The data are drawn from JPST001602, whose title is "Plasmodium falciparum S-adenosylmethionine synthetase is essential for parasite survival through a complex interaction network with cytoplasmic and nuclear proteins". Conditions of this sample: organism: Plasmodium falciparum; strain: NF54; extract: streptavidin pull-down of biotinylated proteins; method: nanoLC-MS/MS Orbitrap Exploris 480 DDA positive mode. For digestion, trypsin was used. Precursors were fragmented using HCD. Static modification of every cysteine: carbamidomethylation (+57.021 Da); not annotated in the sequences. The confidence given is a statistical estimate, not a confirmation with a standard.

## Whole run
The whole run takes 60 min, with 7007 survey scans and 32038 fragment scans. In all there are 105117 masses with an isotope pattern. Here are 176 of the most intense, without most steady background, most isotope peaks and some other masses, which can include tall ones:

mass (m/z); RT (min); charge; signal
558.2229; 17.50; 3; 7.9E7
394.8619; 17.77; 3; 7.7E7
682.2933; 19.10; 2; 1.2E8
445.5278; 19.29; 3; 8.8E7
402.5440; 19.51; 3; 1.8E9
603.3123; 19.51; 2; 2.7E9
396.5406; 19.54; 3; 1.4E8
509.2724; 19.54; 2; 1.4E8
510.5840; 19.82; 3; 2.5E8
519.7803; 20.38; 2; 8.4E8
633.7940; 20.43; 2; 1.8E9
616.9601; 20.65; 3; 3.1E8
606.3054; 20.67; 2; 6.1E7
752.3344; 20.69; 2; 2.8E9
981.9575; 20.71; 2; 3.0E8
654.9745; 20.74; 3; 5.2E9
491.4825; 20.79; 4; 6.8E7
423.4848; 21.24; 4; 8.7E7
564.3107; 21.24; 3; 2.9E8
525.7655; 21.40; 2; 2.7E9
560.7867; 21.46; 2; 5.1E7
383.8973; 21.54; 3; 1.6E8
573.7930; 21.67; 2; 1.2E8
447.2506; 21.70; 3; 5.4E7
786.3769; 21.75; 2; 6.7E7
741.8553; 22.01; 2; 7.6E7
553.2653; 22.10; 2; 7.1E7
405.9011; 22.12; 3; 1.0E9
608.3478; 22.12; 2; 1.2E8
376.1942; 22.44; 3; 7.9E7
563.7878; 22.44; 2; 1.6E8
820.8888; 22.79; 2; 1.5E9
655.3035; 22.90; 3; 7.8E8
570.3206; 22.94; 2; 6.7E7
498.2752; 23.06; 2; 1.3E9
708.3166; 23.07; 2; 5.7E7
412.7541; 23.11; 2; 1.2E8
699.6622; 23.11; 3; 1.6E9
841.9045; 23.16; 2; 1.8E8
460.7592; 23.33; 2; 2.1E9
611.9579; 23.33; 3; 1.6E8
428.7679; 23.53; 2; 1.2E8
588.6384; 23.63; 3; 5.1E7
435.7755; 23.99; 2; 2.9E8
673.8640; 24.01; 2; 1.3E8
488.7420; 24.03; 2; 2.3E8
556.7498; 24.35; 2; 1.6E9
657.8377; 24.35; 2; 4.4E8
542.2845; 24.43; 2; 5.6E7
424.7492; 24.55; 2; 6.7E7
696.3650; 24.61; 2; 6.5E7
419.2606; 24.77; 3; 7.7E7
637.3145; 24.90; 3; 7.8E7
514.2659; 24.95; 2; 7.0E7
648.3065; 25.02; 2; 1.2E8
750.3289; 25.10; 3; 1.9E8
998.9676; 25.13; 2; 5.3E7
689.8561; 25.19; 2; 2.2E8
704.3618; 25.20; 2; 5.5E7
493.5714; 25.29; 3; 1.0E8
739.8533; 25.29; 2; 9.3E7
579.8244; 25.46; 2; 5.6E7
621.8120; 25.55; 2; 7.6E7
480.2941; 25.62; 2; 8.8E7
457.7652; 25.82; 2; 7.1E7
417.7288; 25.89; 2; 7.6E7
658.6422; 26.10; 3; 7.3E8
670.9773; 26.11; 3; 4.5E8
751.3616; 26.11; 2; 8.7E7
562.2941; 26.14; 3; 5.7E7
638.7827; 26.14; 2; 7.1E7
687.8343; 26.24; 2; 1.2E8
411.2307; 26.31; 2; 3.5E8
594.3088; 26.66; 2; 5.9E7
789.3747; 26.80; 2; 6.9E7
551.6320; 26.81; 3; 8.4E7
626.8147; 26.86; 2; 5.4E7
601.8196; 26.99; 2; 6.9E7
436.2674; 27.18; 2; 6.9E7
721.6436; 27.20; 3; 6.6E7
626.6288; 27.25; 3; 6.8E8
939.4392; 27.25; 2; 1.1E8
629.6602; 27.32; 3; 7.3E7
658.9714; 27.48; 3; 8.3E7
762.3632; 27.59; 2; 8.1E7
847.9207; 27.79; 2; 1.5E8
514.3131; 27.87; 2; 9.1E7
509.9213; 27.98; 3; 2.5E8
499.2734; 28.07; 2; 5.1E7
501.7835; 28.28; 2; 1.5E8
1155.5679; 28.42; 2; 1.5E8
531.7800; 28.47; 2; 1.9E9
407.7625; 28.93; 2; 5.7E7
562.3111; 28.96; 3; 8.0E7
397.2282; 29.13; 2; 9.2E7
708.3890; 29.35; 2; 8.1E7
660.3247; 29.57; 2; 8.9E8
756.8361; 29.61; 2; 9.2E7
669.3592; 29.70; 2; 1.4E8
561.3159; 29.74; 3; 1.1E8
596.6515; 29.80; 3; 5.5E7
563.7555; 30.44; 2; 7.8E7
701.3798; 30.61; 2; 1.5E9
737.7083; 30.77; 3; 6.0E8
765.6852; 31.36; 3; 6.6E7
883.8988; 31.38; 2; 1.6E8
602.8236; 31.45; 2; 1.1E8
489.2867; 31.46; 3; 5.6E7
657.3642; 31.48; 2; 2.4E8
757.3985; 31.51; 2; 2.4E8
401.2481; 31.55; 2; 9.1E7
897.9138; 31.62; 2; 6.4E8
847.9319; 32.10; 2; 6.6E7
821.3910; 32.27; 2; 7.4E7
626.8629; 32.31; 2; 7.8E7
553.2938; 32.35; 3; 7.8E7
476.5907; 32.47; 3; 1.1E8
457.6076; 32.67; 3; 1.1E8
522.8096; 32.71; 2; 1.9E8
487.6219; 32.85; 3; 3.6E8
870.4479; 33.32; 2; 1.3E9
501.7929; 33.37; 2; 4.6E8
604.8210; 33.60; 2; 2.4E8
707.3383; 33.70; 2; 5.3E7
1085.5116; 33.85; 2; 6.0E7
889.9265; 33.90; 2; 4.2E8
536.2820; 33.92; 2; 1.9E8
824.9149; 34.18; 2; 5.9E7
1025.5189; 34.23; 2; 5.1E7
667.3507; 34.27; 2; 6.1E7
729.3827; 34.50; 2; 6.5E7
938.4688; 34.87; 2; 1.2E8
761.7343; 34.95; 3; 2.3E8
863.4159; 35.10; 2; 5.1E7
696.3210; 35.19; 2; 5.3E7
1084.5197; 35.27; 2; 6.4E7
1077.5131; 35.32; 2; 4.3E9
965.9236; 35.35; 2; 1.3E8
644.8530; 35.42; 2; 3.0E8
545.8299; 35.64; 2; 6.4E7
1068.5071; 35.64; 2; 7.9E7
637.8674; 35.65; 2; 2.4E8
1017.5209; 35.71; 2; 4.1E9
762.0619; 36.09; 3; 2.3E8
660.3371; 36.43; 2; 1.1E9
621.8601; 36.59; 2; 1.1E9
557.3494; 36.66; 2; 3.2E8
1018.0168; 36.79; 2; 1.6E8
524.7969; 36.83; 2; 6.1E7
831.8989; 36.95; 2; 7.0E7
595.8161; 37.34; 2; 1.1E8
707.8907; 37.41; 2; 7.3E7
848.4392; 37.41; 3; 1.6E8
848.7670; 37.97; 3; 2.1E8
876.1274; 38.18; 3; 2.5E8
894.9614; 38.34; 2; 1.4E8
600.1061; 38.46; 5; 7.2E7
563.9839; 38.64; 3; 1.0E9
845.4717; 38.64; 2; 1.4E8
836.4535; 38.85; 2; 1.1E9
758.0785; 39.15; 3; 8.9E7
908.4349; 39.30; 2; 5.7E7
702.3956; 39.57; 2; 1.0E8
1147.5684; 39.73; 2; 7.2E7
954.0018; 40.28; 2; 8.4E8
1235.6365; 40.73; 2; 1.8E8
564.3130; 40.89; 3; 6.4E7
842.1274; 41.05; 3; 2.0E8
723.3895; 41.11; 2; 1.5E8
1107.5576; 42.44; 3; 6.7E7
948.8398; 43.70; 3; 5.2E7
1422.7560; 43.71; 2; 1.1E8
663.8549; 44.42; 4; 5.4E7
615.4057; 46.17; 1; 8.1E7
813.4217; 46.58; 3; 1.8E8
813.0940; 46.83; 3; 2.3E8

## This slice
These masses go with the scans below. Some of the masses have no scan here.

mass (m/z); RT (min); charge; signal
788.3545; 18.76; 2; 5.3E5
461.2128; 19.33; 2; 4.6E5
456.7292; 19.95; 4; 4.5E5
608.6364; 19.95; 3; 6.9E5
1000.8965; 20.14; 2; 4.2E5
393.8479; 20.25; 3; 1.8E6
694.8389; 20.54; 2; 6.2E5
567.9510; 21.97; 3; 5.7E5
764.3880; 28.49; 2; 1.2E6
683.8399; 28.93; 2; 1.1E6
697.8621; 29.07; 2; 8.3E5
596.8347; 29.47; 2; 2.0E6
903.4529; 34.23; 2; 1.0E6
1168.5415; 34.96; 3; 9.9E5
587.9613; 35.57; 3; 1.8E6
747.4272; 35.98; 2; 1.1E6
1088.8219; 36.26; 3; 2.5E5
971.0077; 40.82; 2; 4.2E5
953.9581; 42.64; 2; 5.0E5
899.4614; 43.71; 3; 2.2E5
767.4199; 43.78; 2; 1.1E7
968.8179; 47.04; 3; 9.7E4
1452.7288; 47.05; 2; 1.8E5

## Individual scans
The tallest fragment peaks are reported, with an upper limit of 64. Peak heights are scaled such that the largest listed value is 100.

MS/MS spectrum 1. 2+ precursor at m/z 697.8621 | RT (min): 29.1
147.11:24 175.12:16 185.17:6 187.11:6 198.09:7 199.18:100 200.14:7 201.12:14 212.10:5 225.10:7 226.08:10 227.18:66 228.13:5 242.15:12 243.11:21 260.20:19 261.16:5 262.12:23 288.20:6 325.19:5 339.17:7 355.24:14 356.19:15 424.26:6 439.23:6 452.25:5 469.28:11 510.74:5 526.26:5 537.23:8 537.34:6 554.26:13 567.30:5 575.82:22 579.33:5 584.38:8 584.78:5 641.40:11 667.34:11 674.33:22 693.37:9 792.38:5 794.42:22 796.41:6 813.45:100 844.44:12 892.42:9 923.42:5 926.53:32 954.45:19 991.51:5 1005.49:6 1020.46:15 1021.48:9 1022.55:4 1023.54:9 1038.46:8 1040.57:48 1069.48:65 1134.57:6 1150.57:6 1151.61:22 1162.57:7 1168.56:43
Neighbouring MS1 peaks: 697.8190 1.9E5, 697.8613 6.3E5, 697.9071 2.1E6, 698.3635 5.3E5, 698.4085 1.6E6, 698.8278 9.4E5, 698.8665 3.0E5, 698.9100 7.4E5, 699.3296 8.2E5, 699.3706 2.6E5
Labelled peaks:
y1 +R 175.12
y2 +I 288.20
y5 +SGF 579.33
y6 +N 693.37
y7 +T 794.42
y8 +C 954.45
y9 +N(deam) 1069.48
y10^2+ +V 584.78
b2 +IL 227.18
a2 199.18
Shortlist: {"ILVN(deam)CTNSGFIR": "very strong, 99%"}

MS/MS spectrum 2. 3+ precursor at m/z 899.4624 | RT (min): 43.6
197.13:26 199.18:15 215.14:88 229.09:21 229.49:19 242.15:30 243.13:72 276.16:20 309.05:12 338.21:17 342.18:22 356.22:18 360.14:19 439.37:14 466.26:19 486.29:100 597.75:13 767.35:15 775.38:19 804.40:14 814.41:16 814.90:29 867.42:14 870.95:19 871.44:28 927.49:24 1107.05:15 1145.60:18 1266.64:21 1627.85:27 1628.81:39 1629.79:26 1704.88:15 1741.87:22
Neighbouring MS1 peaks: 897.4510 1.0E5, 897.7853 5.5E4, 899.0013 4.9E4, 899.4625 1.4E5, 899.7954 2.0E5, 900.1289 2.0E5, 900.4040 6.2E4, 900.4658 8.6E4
Labelled peaks:
y2 +EK 276.16
y4 +PI 486.29
y11 1266.64
y14^2+ +FDV 814.41
y15^2+ +I 870.95
y16^2+ +L 927.49
y19^2+ +MNN 1107.05
b2 +EL 243.13
b3 +I 356.22
b3-18 338.21
b4-18 466.26
a2 215.14
int VP 197.13
int NN 229.09
int IQ 242.15
int NNL 342.18
int MNN 360.14
Shortlist: {"ELIQMNNLIFDVSDHLDNVPIEK": "strong, 90%"}

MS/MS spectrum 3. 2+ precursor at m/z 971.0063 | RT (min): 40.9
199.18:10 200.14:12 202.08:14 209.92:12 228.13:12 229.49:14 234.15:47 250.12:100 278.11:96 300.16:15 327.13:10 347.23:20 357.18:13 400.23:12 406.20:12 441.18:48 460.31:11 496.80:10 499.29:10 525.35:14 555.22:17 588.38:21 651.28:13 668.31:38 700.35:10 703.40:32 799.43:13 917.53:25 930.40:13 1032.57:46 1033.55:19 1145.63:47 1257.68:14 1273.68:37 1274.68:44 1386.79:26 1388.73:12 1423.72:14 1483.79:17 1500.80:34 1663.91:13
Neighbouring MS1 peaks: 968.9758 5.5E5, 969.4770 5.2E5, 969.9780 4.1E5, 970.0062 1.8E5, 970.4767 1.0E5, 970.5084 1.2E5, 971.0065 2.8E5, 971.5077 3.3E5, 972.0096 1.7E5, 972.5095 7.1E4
Labelled peaks:
y2 +SK 234.15
y3 +I 347.23
y4 +L 460.31
y5 +Q 588.38
y6 +D 703.40
y8 +TI 917.53
y9 +D 1032.57
y10 +L 1145.63
y11 +Q 1273.68
y12 +L 1386.79
y13 +N 1500.80
y14 +Y 1663.91
b2 +NY 278.11
b3 +Y 441.18
b4 +N 555.22
b5 +L 668.31
y13-17 1483.79
b5-17 651.28
a2 250.12
int NL-28 200.14
int NL 228.13
int QLD 357.18
y11 13C 1274.68
Shortlist: {"NYYNLQLDTIDQLISK": "very strong, 99%"}

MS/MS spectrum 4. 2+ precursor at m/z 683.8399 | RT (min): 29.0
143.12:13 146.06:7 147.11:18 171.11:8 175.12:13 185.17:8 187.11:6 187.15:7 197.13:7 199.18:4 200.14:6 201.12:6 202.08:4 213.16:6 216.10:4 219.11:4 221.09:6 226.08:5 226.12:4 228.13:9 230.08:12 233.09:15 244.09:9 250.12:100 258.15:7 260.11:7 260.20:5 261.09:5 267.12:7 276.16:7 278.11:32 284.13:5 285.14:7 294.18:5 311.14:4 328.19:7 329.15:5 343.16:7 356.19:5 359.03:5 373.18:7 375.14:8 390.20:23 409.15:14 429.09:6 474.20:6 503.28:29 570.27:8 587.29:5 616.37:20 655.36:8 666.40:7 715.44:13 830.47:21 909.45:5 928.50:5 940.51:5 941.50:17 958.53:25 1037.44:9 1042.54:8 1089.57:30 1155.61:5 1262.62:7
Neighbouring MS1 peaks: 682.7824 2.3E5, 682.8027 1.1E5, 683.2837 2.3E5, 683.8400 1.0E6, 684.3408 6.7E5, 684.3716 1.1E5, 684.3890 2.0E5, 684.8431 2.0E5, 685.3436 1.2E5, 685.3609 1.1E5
Labelled peaks:
y1 +K 147.11
y2 +E 276.16
y3 +N 390.20
y4 +L 503.28
y5 +I 616.37
y6 +V 715.44
y7 +D 830.47
y8 +Q 958.53
y9 +M 1089.57
b2 +NY 278.11
b3 +M 409.15
y2-18 258.15
y3-17 373.18
y8-18 940.51
y8-17 941.50
b2-17 261.09
a2 250.12
int VI-28 185.17
int LN-28 200.14
int VI 213.16
int QD-28 216.10
int LN 228.13
int QD 244.09
int MQ 260.11
int DVI 328.19
int QDV 343.16
int MQD 375.14
int MQDV 474.20
Shortlist: {"NYMQDVILNEK": "very strong, 99%"}

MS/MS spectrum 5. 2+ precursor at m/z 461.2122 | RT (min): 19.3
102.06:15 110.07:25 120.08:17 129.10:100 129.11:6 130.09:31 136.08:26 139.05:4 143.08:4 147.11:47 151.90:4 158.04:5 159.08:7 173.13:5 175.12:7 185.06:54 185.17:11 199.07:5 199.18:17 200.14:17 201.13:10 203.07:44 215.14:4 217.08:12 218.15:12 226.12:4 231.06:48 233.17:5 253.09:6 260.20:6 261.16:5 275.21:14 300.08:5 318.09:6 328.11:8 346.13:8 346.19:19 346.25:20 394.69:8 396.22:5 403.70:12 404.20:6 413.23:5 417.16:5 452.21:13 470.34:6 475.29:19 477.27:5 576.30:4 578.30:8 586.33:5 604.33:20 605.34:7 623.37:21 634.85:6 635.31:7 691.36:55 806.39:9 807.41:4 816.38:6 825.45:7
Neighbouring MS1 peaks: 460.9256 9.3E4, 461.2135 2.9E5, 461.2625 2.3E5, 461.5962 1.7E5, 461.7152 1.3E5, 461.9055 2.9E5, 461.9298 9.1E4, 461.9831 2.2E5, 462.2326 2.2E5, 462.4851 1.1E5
Labelled peaks:
y1 +K 147.11
y2 +A 218.15
y4 +KE 475.29
y6 +ES 691.36
y6^2+ 346.19
y7 +D 806.39
y7^2+ 403.70
b2 +DD 231.06
y1-18 129.10
y1-17 130.09
y2-18 200.14
y2-17 201.13
y7-18^2+ 394.69
a2 203.07
p-18^2+ 452.21
Imm-E 102.06
Shortlist: {"DDESKEAK": "weak, 40%", "DDSEKEAK": "very weak, 35%"}

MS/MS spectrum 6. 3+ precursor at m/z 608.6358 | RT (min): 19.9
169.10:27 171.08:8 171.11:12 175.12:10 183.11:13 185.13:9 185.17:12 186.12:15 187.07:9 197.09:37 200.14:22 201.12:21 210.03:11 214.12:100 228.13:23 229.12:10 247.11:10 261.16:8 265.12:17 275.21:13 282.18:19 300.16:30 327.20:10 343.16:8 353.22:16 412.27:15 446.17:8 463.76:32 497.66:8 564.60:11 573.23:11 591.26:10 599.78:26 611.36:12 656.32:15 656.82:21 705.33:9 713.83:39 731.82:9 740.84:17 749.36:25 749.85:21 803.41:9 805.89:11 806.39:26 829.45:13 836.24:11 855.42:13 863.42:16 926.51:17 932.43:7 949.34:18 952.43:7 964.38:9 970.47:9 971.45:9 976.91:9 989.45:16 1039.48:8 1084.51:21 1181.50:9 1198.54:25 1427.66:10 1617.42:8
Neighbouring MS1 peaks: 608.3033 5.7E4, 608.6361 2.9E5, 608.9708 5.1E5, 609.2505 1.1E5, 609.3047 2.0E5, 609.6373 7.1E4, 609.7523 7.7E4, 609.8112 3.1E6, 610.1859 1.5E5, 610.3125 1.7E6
Labelled peaks:
y2 +KK 275.21
y3 +H 412.27
y5 +QA 611.36
y7 +ED 855.42
y8 +D 970.47
y9 +N 1084.51
y10 +N 1198.54
y10^2+ 599.78
y11^2+ +L 656.32
y12^2+ +D 713.83
y13^2+ +A 749.36
y14^2+ +L 805.89
b2 +VN 214.12
b3 +L 327.20
y10-17 1181.50
y10-17^2+ 591.26
y12-17^2+ 705.33
y13-17^2+ 740.84
b2-17 197.09
b9-17 952.43
a2 186.12
int AD 187.07
int NL-28 200.14
int DL-28 201.12
int NL 228.13
int DL 229.12
int LAD 300.16
y11^2+ 13C 656.82
Shortlist: {"VNLADLNNDEDQAHKK": "very strong, 99%"}

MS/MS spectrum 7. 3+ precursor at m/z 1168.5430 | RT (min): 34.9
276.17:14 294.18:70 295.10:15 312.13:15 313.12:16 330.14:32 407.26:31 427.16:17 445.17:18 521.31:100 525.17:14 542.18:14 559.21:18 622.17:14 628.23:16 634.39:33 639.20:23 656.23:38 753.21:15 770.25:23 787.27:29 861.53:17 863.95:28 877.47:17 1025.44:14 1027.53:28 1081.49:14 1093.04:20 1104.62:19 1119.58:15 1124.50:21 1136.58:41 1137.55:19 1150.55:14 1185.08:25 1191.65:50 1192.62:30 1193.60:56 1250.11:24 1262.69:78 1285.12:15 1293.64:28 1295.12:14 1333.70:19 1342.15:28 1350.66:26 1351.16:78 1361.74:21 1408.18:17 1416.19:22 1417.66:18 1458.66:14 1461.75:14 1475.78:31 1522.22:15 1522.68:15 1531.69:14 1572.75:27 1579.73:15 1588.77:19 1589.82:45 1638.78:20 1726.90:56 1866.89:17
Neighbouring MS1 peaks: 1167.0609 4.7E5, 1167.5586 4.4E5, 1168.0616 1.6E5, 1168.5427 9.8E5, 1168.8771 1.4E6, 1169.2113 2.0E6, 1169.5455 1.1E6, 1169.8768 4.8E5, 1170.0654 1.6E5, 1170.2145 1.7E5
Labelled peaks:
y2 +FK 294.18
y3 +I 407.26
y4 +N 521.31
y5 +I 634.39
y7 +NL 861.53
y9 +NE 1104.62
y10 +S 1191.65
y11 +A 1262.69
y12 +V 1361.74
y13 +N 1475.78
y14 +N 1589.82
y15 +H 1726.90
y15^2+ 863.95
y18^2+ +NNV 1027.53
y19^2+ +M 1093.04
y20^2+ +S 1136.58
y21^2+ +N 1193.60
y22^2+ +I 1250.11
y23^2+ +S 1293.64
y24^2+ +N 1350.66
y25^2+ +M 1416.19
b3 +NNT 330.14
b5 +ND 559.21
y2-18 276.17
y21-17^2+ 1185.08
y23-17^2+ 1285.12
y24-17^2+ 1342.15
y27-17^2+ 1522.22
b3-18 312.13
b3-17 313.12
b4-17 427.16
b5-17 542.18
b6-17 656.23
b7-17 787.27
int NTND 445.17
y24^2+ 13C 1351.16
Shortlist: {"NNTNDNMNSINSMNNVHNNVASNENLINIFK": "very strong, 99%"}

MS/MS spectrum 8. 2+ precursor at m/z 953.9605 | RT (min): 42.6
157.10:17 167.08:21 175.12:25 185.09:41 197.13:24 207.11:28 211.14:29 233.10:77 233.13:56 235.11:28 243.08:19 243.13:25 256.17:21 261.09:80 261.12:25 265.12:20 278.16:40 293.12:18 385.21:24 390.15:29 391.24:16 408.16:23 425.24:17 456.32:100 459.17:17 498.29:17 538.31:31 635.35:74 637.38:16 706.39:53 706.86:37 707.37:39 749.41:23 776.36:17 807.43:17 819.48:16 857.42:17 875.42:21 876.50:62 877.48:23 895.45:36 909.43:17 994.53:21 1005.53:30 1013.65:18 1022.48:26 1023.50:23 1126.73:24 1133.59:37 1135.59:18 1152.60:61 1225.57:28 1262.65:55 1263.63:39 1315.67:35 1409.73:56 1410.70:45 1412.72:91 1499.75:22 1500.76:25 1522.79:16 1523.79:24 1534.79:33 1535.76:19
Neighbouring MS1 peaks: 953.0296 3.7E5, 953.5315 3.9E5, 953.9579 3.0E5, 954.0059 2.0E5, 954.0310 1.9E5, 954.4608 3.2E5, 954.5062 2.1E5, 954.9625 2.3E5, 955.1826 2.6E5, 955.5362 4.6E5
Labelled peaks:
y2 +MK 278.16
y3 +I 391.24
y4 +F 538.31
y5 +V 637.38
y8 +VEE 994.53
y10 +GT 1152.60
y11 +Y 1315.67
y12 +P 1412.72
y12^2+ 706.86
y13 +S 1499.75
b2 +EM 261.09
b3 +F 408.16
y2-17 261.12
y10-17 1135.59
b2-18 243.08
b3-18 390.15
a2 233.10
y13 13C 1500.76
Shortlist: {"EMFSPYGTVEEVFIMK": "strong, 90%"}
Likely co-fragmented peptide: AALELFEQEGLAPYLSR (2+), giving y1 175.12, b3 256.17, b4 385.21, b5 498.29, y5 635.35, y6 706.39, y7 819.48, y8 876.50, y10 1133.59, y11 1262.65, y13 1522.79

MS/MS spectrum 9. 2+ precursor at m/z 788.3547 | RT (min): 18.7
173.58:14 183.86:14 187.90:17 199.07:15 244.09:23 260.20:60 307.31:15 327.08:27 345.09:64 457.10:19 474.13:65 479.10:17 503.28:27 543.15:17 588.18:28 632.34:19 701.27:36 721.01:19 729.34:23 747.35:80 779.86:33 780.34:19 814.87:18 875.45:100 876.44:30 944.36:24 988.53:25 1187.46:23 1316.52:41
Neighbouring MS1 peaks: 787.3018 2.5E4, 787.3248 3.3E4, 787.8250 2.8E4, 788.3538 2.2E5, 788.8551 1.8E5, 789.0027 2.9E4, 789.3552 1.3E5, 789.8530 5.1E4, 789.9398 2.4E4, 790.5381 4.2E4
Labelled peaks:
y2 +IK 260.20
y4 +NE 503.28
y6 +DE 747.35
y7 +K 875.45
y8 +I 988.53
b3 +CSN(-nh3) 345.09
b4 +E 474.13
b5 +N 588.18
b6 +I 701.27
b8 +KD 944.36
b10 +EN 1187.46
b11 +E 1316.52
y6-18 729.34
b3-18 327.08
b4-17 457.10
int EN 244.09
Shortlist: {"CSN(-nh3)ENIKDENEIK": "moderate, 75%"}

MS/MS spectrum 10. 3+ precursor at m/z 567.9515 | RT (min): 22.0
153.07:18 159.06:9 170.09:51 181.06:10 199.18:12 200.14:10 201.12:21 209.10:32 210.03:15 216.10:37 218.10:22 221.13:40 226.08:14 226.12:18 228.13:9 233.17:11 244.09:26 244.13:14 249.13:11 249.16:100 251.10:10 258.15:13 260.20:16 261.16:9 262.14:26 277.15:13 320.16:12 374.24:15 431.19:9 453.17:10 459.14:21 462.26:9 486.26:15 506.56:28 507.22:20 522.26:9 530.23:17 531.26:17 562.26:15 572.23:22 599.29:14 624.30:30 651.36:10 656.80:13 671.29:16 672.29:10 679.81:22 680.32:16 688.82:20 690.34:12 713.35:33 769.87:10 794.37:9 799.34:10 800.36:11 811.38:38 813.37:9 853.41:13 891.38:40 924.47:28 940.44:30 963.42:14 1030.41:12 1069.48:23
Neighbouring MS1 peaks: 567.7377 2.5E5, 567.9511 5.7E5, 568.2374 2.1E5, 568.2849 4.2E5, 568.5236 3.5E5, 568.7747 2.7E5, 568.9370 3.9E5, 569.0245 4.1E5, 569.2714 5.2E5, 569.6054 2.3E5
Labelled peaks:
y2 +DK 262.14
y4 +SI 462.26
y6 +NN 690.34
y7 +Y 853.41
y8 +S 940.44
y9 +E 1069.48
y10^2+ +K 599.29
y11^2+ +D 656.80
y12^2+ +L 713.35
b2 +YI 277.15
y2-18 244.13
b13-17^2+ 769.87
a2 249.16
int LDKE 486.26
Shortlist: {"YILDKESYNNSIDK": "very strong, 99%"}

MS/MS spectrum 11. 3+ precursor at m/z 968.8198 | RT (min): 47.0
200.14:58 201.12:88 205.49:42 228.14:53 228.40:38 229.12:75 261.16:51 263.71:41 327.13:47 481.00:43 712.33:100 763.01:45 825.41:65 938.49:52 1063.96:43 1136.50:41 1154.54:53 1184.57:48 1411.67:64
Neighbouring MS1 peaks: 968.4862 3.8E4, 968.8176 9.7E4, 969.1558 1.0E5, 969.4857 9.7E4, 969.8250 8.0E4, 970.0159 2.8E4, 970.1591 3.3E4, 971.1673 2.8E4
Labelled peaks:
y2 +NK 261.16
y6 712.33
y7 +L 825.41
y8 +I 938.49
y10 +DM 1184.57
y12 +NI 1411.67
b2 +DI 229.12
b10-17 1136.50
a2 201.12
int PND 327.13
Shortlist: {"DIINPNDEELLNINIDMILSSNYNK": "strong, 90%"}

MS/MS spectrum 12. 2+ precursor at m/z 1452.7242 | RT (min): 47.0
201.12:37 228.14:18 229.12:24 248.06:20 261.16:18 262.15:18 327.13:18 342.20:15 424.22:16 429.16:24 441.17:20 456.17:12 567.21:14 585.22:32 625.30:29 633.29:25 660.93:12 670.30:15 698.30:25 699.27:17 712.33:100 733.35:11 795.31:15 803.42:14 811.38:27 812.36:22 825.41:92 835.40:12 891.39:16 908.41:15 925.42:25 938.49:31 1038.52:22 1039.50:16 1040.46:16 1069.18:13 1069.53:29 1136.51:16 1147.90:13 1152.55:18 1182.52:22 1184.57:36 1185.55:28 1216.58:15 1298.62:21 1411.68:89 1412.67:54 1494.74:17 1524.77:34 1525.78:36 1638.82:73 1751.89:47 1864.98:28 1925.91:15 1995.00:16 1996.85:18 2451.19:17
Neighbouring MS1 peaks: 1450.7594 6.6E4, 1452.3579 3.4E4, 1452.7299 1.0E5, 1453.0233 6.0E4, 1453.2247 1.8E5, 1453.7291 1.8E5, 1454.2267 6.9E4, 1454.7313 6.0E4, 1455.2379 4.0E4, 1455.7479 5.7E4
Same neutral mass as scan 11, at another charge and at about the same time. The peaks in common include that scan's b2, y2, y6, y7, y8, y10 and y12.
Labelled peaks:
y2 +NK 261.16
y3 +Y 424.22
y5 +SN 625.30
y6 +S 712.33
y7 +L 825.41
y8 +I 938.49
y9 +M 1069.53
y10 +D 1184.57
y12 +NI 1411.68
y13 +I 1524.77
y14 +N 1638.82
y15 +L 1751.89
y16 +L 1864.98
b2 +DI 229.12
b3 +I 342.20
b9 1040.46
y21-17^2+ 1216.58
b10-17 1136.51
a2 201.12
int IN 228.14
int PND 327.13
int NPND 441.17
int PNDE 456.17
int PNDEE 585.22
int PNDEEL 698.30
y13 13C 1525.78
Shortlist: {"DIINPNDEELLNINIDMILSSNYNK": "very strong, 99%"}

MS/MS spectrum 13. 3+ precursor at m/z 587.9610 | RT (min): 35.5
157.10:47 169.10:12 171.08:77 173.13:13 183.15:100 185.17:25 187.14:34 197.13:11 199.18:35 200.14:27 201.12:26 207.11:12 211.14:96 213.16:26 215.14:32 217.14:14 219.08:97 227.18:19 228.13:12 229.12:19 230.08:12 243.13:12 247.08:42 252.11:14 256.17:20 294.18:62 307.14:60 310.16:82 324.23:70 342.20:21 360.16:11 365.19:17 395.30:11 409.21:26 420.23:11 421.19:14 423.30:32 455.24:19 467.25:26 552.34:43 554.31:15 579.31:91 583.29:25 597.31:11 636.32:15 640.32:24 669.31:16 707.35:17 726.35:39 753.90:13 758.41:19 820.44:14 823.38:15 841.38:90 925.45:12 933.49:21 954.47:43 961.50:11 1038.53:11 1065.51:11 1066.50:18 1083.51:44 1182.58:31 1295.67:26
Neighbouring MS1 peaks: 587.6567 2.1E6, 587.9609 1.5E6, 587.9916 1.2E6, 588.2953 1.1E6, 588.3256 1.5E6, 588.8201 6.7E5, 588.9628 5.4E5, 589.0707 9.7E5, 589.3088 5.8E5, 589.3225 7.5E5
Labelled peaks:
y2 +CK 307.14
y3 +I 420.23
y4 +Y 583.29
y7 +NDI 925.45
y8 +L 1038.53
y12^2+ 758.41
b2 +DM 247.08
b3 +L 360.16
b9 1066.50
y10-18^2+ 636.32
b4-18 455.24
a2 219.08
Shortlist: {"DMLLNHLNDIYICK": "very strong, 99%"}

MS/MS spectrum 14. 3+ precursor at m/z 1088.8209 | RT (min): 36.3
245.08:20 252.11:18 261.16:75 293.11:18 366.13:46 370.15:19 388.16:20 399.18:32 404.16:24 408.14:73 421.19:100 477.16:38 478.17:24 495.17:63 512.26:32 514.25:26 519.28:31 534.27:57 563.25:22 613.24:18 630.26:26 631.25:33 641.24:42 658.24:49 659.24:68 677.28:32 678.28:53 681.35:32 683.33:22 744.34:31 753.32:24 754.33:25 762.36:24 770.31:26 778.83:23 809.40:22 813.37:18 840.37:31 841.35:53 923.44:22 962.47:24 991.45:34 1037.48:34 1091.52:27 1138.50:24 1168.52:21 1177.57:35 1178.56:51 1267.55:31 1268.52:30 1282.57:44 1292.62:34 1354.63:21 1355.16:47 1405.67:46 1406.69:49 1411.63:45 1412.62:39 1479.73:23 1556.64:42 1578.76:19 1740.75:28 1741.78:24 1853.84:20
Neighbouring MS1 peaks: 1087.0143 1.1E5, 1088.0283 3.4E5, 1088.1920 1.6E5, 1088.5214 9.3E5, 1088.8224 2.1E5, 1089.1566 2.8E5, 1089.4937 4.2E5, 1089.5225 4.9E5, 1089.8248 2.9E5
Labelled peaks:
y2 +NK 261.16
y3 +C 421.19
y4 +I 534.27
y5 +F 681.35
y6 +Q 809.40
y7 +N 923.44
y8 +N 1037.48
y9 +M 1168.52
y10 +N 1282.57
y11 +E 1411.63
b3 +GHG 252.11
b4 +F 399.18
b5 +I 512.26
b7 +SY 762.36
b9 +DN 991.45
b10 +F 1138.50
b11 +E 1267.55
b14 +SSD 1556.64
b14^2+ 778.83
b16 +LA 1740.75
b17 +I 1853.84
y3-17 404.16
y12-17^2+ 754.33
b7-18 744.34
b14-17^2+ 770.31
int SYD 366.13
Shortlist: {"GHGFISYDNFESSDLAIENMNNQFICNK": "very strong, 99%"}

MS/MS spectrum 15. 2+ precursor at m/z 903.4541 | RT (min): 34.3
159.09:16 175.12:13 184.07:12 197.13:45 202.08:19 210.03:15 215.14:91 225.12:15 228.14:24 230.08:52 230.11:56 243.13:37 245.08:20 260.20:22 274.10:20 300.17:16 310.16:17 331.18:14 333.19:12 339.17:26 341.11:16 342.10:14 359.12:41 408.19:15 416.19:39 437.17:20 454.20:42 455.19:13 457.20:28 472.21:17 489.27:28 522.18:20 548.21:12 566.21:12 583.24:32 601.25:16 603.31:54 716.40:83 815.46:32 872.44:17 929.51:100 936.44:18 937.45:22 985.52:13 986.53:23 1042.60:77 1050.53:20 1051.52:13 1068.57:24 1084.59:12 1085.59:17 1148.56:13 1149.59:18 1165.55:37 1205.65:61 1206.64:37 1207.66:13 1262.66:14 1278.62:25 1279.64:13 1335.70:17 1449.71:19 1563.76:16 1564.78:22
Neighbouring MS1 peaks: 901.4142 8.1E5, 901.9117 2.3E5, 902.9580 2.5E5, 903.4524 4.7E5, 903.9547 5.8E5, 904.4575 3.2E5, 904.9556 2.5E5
Labelled peaks:
y2 +IK 260.20
y4 +ND 489.27
y5 +N 603.31
y6 +L 716.40
y7 +V 815.46
y8 +N 929.51
y9 +L 1042.60
y10 +Y 1205.65
y12 +DE 1449.71
y13 +N 1563.76
b2 +EI 243.13
b4 +ND 472.21
b5 +E 601.25
b2-18 225.12
b3-18 339.17
b4-18 454.20
b5-18 583.24
a2 215.14
int ND-28 202.08
int IN 228.14
int ND 230.08
int DE 245.08
int NDE-18 341.11
int NDE 359.12
int LNND 457.20
int NDEY 522.18
Shortlist: {"EINDEYLNVLNNDIK": "very strong, 99%"}

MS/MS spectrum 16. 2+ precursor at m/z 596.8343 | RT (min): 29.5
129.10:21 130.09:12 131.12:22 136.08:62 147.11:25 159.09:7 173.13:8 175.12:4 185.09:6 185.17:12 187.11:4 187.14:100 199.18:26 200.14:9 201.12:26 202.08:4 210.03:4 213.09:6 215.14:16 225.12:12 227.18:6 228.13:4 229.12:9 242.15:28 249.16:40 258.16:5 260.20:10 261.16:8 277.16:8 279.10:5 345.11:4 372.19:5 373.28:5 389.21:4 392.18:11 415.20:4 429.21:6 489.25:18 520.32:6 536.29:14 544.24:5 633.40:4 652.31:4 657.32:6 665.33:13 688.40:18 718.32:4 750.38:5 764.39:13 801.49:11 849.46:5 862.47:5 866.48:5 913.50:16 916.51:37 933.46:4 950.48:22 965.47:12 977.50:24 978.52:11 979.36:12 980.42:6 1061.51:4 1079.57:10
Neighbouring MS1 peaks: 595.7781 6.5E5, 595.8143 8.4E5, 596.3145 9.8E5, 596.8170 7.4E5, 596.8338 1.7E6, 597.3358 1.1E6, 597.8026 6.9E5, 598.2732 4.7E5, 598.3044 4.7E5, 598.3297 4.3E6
Labelled peaks:
y1 +K 147.11
y2 +I 260.20
y3 +I 373.28
y6 +SNN 688.40
y7 +I 801.49
y8 +D 916.51
y9 +Y 1079.57
b2 +LY 277.16
b3 +D 392.18
b8 933.46
y1-18 129.10
y1-17 130.09
a2 249.16
int ISNN 429.21
Imm-Y 136.08
Shortlist: {"LYDISNNIIK": "very strong, 99%"}
Likely co-fragmented peptide: LQWVEFQNK (2+), giving b2 242.15, y2 261.16, y3 389.21, y4 536.29, y5 665.33, y6 764.39, y7 950.48

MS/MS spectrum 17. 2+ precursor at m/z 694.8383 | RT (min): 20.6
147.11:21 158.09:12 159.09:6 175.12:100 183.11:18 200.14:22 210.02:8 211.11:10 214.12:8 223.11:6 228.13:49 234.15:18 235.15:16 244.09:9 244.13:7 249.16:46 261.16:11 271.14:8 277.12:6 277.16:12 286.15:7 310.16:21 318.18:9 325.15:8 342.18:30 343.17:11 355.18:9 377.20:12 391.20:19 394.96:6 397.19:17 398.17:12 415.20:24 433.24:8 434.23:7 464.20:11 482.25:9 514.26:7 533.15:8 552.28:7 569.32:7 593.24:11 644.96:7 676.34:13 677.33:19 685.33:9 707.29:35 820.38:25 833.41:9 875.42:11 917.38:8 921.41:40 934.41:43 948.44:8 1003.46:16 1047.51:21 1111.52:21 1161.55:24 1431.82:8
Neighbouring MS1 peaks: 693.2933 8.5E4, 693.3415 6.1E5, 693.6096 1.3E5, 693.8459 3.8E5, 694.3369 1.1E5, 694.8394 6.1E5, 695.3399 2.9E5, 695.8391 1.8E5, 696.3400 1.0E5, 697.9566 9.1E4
Labelled peaks:
y1 +K 147.11
y2 +S 234.15
y4 +DD 464.20
y5 +E 593.24
y6 +N 707.29
y7 +I 820.38
y8 +N 934.41
y9 +L 1047.51
y10 +N 1161.55
b2 +LN 228.13
b3 +N 342.18
y8-17 917.38
b2-17 211.11
b3-17 325.15
b5-17 552.28
a2 200.14
Shortlist: {"LNNLNINEDDSK": "very strong, 99%"}

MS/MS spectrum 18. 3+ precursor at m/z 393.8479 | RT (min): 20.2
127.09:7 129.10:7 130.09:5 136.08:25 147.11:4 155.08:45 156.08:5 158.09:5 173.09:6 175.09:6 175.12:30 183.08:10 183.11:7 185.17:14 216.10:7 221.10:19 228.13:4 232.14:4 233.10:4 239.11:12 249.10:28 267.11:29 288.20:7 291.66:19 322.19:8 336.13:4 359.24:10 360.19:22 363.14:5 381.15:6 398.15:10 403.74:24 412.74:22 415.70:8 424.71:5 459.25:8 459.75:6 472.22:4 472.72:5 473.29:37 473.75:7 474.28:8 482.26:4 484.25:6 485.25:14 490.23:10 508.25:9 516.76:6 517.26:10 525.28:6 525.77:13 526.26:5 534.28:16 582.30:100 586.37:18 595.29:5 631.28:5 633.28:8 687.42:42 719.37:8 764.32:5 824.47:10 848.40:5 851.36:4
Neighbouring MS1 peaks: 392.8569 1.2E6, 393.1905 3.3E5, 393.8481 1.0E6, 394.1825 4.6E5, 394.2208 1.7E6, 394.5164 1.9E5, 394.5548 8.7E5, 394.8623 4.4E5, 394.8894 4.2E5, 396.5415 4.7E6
Labelled peaks:
y1 +R 175.12
y2 +F 322.19
y3 +Y 485.25
y4 +P 582.30
y4^2+ 291.66
y5 +H 719.37
y5^2+ 360.19
y6 +E 848.40
y6^2+ 424.71
y7^2+ +M 490.23
y1-17 158.09
y6-18^2+ 415.70
b2-18 183.08
a2 173.09
int MEH 398.15
Imm-Y 136.08
Shortlist: {"EAMEHPYFR": "very strong, 99%"}
Likely co-fragmented peptide: LNEHTINALR (3+), giving b2 228.13, y2 288.20, y3 359.24, y4 473.29, y5 586.37, y6 687.42

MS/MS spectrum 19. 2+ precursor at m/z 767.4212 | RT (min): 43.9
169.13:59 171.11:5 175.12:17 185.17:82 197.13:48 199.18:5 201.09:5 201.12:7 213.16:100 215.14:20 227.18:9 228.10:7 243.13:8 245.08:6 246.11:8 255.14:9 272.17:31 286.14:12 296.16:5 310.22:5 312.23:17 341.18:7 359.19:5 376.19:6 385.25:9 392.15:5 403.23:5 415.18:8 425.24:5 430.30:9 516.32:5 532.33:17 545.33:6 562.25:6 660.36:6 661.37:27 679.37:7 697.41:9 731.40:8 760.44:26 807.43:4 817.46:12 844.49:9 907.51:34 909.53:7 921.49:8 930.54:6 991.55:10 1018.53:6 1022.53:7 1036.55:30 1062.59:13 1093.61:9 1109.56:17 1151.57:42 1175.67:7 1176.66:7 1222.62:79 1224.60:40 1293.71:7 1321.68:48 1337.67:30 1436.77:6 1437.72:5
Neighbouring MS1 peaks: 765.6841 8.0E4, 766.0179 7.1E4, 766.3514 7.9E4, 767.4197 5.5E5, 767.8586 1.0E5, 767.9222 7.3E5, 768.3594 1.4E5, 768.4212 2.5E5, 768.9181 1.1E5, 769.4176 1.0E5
Labelled peaks:
y1 +R 175.12
y2 +P 272.17
y3 +L 385.25
y4 +F 532.33
y5 +E 661.37
y6 +V 760.44
y7 +F 907.51
y8 +E 1036.55
y9 +D 1151.57
y10 +A 1222.62
y11 +V 1321.68
b2 +VL 213.16
b3 +V 312.23
y2-17 255.14
y8-18 1018.53
a2 185.17
int VA 171.11
int DE 245.08
int VAD 286.14
int EFV 376.19
int DEF 392.15
int VADE 415.18
Shortlist: {"VLVADEFVEFLPR": "very strong, 99%"}

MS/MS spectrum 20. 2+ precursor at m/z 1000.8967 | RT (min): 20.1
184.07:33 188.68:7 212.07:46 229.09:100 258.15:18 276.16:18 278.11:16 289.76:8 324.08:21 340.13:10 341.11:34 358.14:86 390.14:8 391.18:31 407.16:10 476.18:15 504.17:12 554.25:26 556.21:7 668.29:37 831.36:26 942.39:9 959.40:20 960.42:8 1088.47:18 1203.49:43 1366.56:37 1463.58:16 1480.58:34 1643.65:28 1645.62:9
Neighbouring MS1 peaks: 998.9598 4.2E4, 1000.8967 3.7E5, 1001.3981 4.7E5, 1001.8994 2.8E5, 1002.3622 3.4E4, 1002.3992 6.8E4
Labelled peaks:
y2 +EK 276.16
y3 +D 391.18
y4 +Y 554.25
y5 +N 668.29
y6 +Y 831.36
y7 +Q 959.40
y8 +E 1088.47
y9 +D 1203.49
y10 +Y 1366.56
y11 +N 1480.58
y12 +Y 1643.65
b2 +NN 229.09
b3 +E 358.14
y2-18 258.15
y7-17 942.39
y11-17 1463.58
b2-17 212.07
b3-18 340.13
b3-17 341.11
b4-17 504.17
int YN 278.11
int NEY 407.16
Shortlist: {"NNEYNYDEQYNYDEK": "very strong, 99%"}

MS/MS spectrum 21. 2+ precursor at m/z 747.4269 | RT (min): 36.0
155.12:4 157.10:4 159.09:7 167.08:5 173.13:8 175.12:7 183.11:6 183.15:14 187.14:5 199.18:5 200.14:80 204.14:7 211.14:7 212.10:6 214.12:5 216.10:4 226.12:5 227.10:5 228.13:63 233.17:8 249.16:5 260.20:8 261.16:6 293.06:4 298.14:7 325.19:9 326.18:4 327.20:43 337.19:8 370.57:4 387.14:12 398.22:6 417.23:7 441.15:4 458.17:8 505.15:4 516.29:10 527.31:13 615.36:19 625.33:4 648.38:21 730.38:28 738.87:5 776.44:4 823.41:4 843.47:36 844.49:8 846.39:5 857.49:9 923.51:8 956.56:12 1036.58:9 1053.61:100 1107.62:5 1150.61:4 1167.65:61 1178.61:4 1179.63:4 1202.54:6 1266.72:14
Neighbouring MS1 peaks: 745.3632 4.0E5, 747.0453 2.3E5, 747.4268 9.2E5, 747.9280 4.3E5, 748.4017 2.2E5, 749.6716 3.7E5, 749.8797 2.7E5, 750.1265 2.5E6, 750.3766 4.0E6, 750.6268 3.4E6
Labelled peaks:
y1 +R 175.12
y3 +NQ 417.23
y4 +V 516.29
y5 +V 615.36
y6 +D 730.38
y7 +I 843.47
y8 +I 956.56
y9 +P 1053.61
y9^2+ 527.31
y10 +N 1167.65
y11 +V 1266.72
b2 +NL 228.13
b3 +V 327.20
y9-17 1036.58
a2 200.14
int PI-28 183.15
int PI 211.14
int NP 212.10
int VN 214.12
int NPI 325.19
Shortlist: {"NLVNPIIDVVNQR": "very strong, 99%"}
Likely co-fragmented peptide: CPEALFQPSFLGK (2+), giving y2 204.14, b3 387.14, b4 458.17, y6 648.38, b7 846.39, y10 1107.62

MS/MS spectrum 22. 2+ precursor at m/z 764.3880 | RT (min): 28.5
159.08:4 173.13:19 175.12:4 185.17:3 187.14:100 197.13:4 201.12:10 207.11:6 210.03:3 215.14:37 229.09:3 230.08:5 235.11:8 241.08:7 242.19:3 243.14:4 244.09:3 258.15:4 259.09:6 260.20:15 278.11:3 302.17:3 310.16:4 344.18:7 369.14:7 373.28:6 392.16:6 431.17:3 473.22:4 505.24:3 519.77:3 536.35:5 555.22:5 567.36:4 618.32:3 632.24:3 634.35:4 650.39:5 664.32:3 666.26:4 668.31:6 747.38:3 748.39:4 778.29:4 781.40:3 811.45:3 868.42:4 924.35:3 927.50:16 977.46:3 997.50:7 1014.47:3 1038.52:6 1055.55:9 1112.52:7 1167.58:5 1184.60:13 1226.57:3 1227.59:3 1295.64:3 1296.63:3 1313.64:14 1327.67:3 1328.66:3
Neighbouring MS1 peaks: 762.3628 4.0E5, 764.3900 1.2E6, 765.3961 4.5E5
Labelled peaks:
y2 +LK 260.20
y3 +I 373.28
y4 +Y 536.35
y5 +N 650.39
y7 +YN 927.50
y8 +Q 1055.55
y9 +E 1184.60
y10 +E 1313.64
b2 +TL 215.14
b3 +E 344.18
b4 +E 473.22
y2-18 242.19
y8-17 1038.52
y9-17 1167.58
y10-18 1295.64
b2-18 197.13
a2 187.14
int NN 229.09
int EE-18 241.08
int LE 243.14
int EE 259.09
int YN 278.11
int YNN 392.16
int NNYI 505.24
int YNNY 555.22
Shortlist: {"TLEEQYNNYILK": "very strong, 99%"}

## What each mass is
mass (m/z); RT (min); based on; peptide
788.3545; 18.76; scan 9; CSN(-nh3)ENIKDENEIK (uncertain)
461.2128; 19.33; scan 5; DDESKEAK (only a guess)
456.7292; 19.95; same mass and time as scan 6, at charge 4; VNLADLNNDEDQAHKK
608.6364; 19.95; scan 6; VNLADLNNDEDQAHKK
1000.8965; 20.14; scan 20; NNEYNYDEQYNYDEK
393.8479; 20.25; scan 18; EAMEHPYFR
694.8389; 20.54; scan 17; LNNLNINEDDSK
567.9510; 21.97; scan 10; YILDKESYNNSIDK
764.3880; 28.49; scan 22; TLEEQYNNYILK
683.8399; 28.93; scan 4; NYMQDVILNEK
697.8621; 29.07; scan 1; ILVN(deam)CTNSGFIR
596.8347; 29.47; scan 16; LYDISNNIIK
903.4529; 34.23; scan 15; EINDEYLNVLNNDIK
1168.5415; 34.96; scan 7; NNTNDNMNSINSMNNVHNNVASNENLINIFK
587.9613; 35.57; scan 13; DMLLNHLNDIYICK
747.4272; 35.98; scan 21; NLVNPIIDVVNQR
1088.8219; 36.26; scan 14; GHGFISYDNFESSDLAIENMNNQFICNK
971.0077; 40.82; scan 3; NYYNLQLDTIDQLISK
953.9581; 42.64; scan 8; EMFSPYGTVEEVFIMK
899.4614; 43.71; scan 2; ELIQMNNLIFDVSDHLDNVPIEK
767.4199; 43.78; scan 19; VLVADEFVEFLPR
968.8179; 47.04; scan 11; DIINPNDEELLNINIDMILSSNYNK
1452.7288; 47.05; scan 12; DIINPNDEELLNINIDMILSSNYNK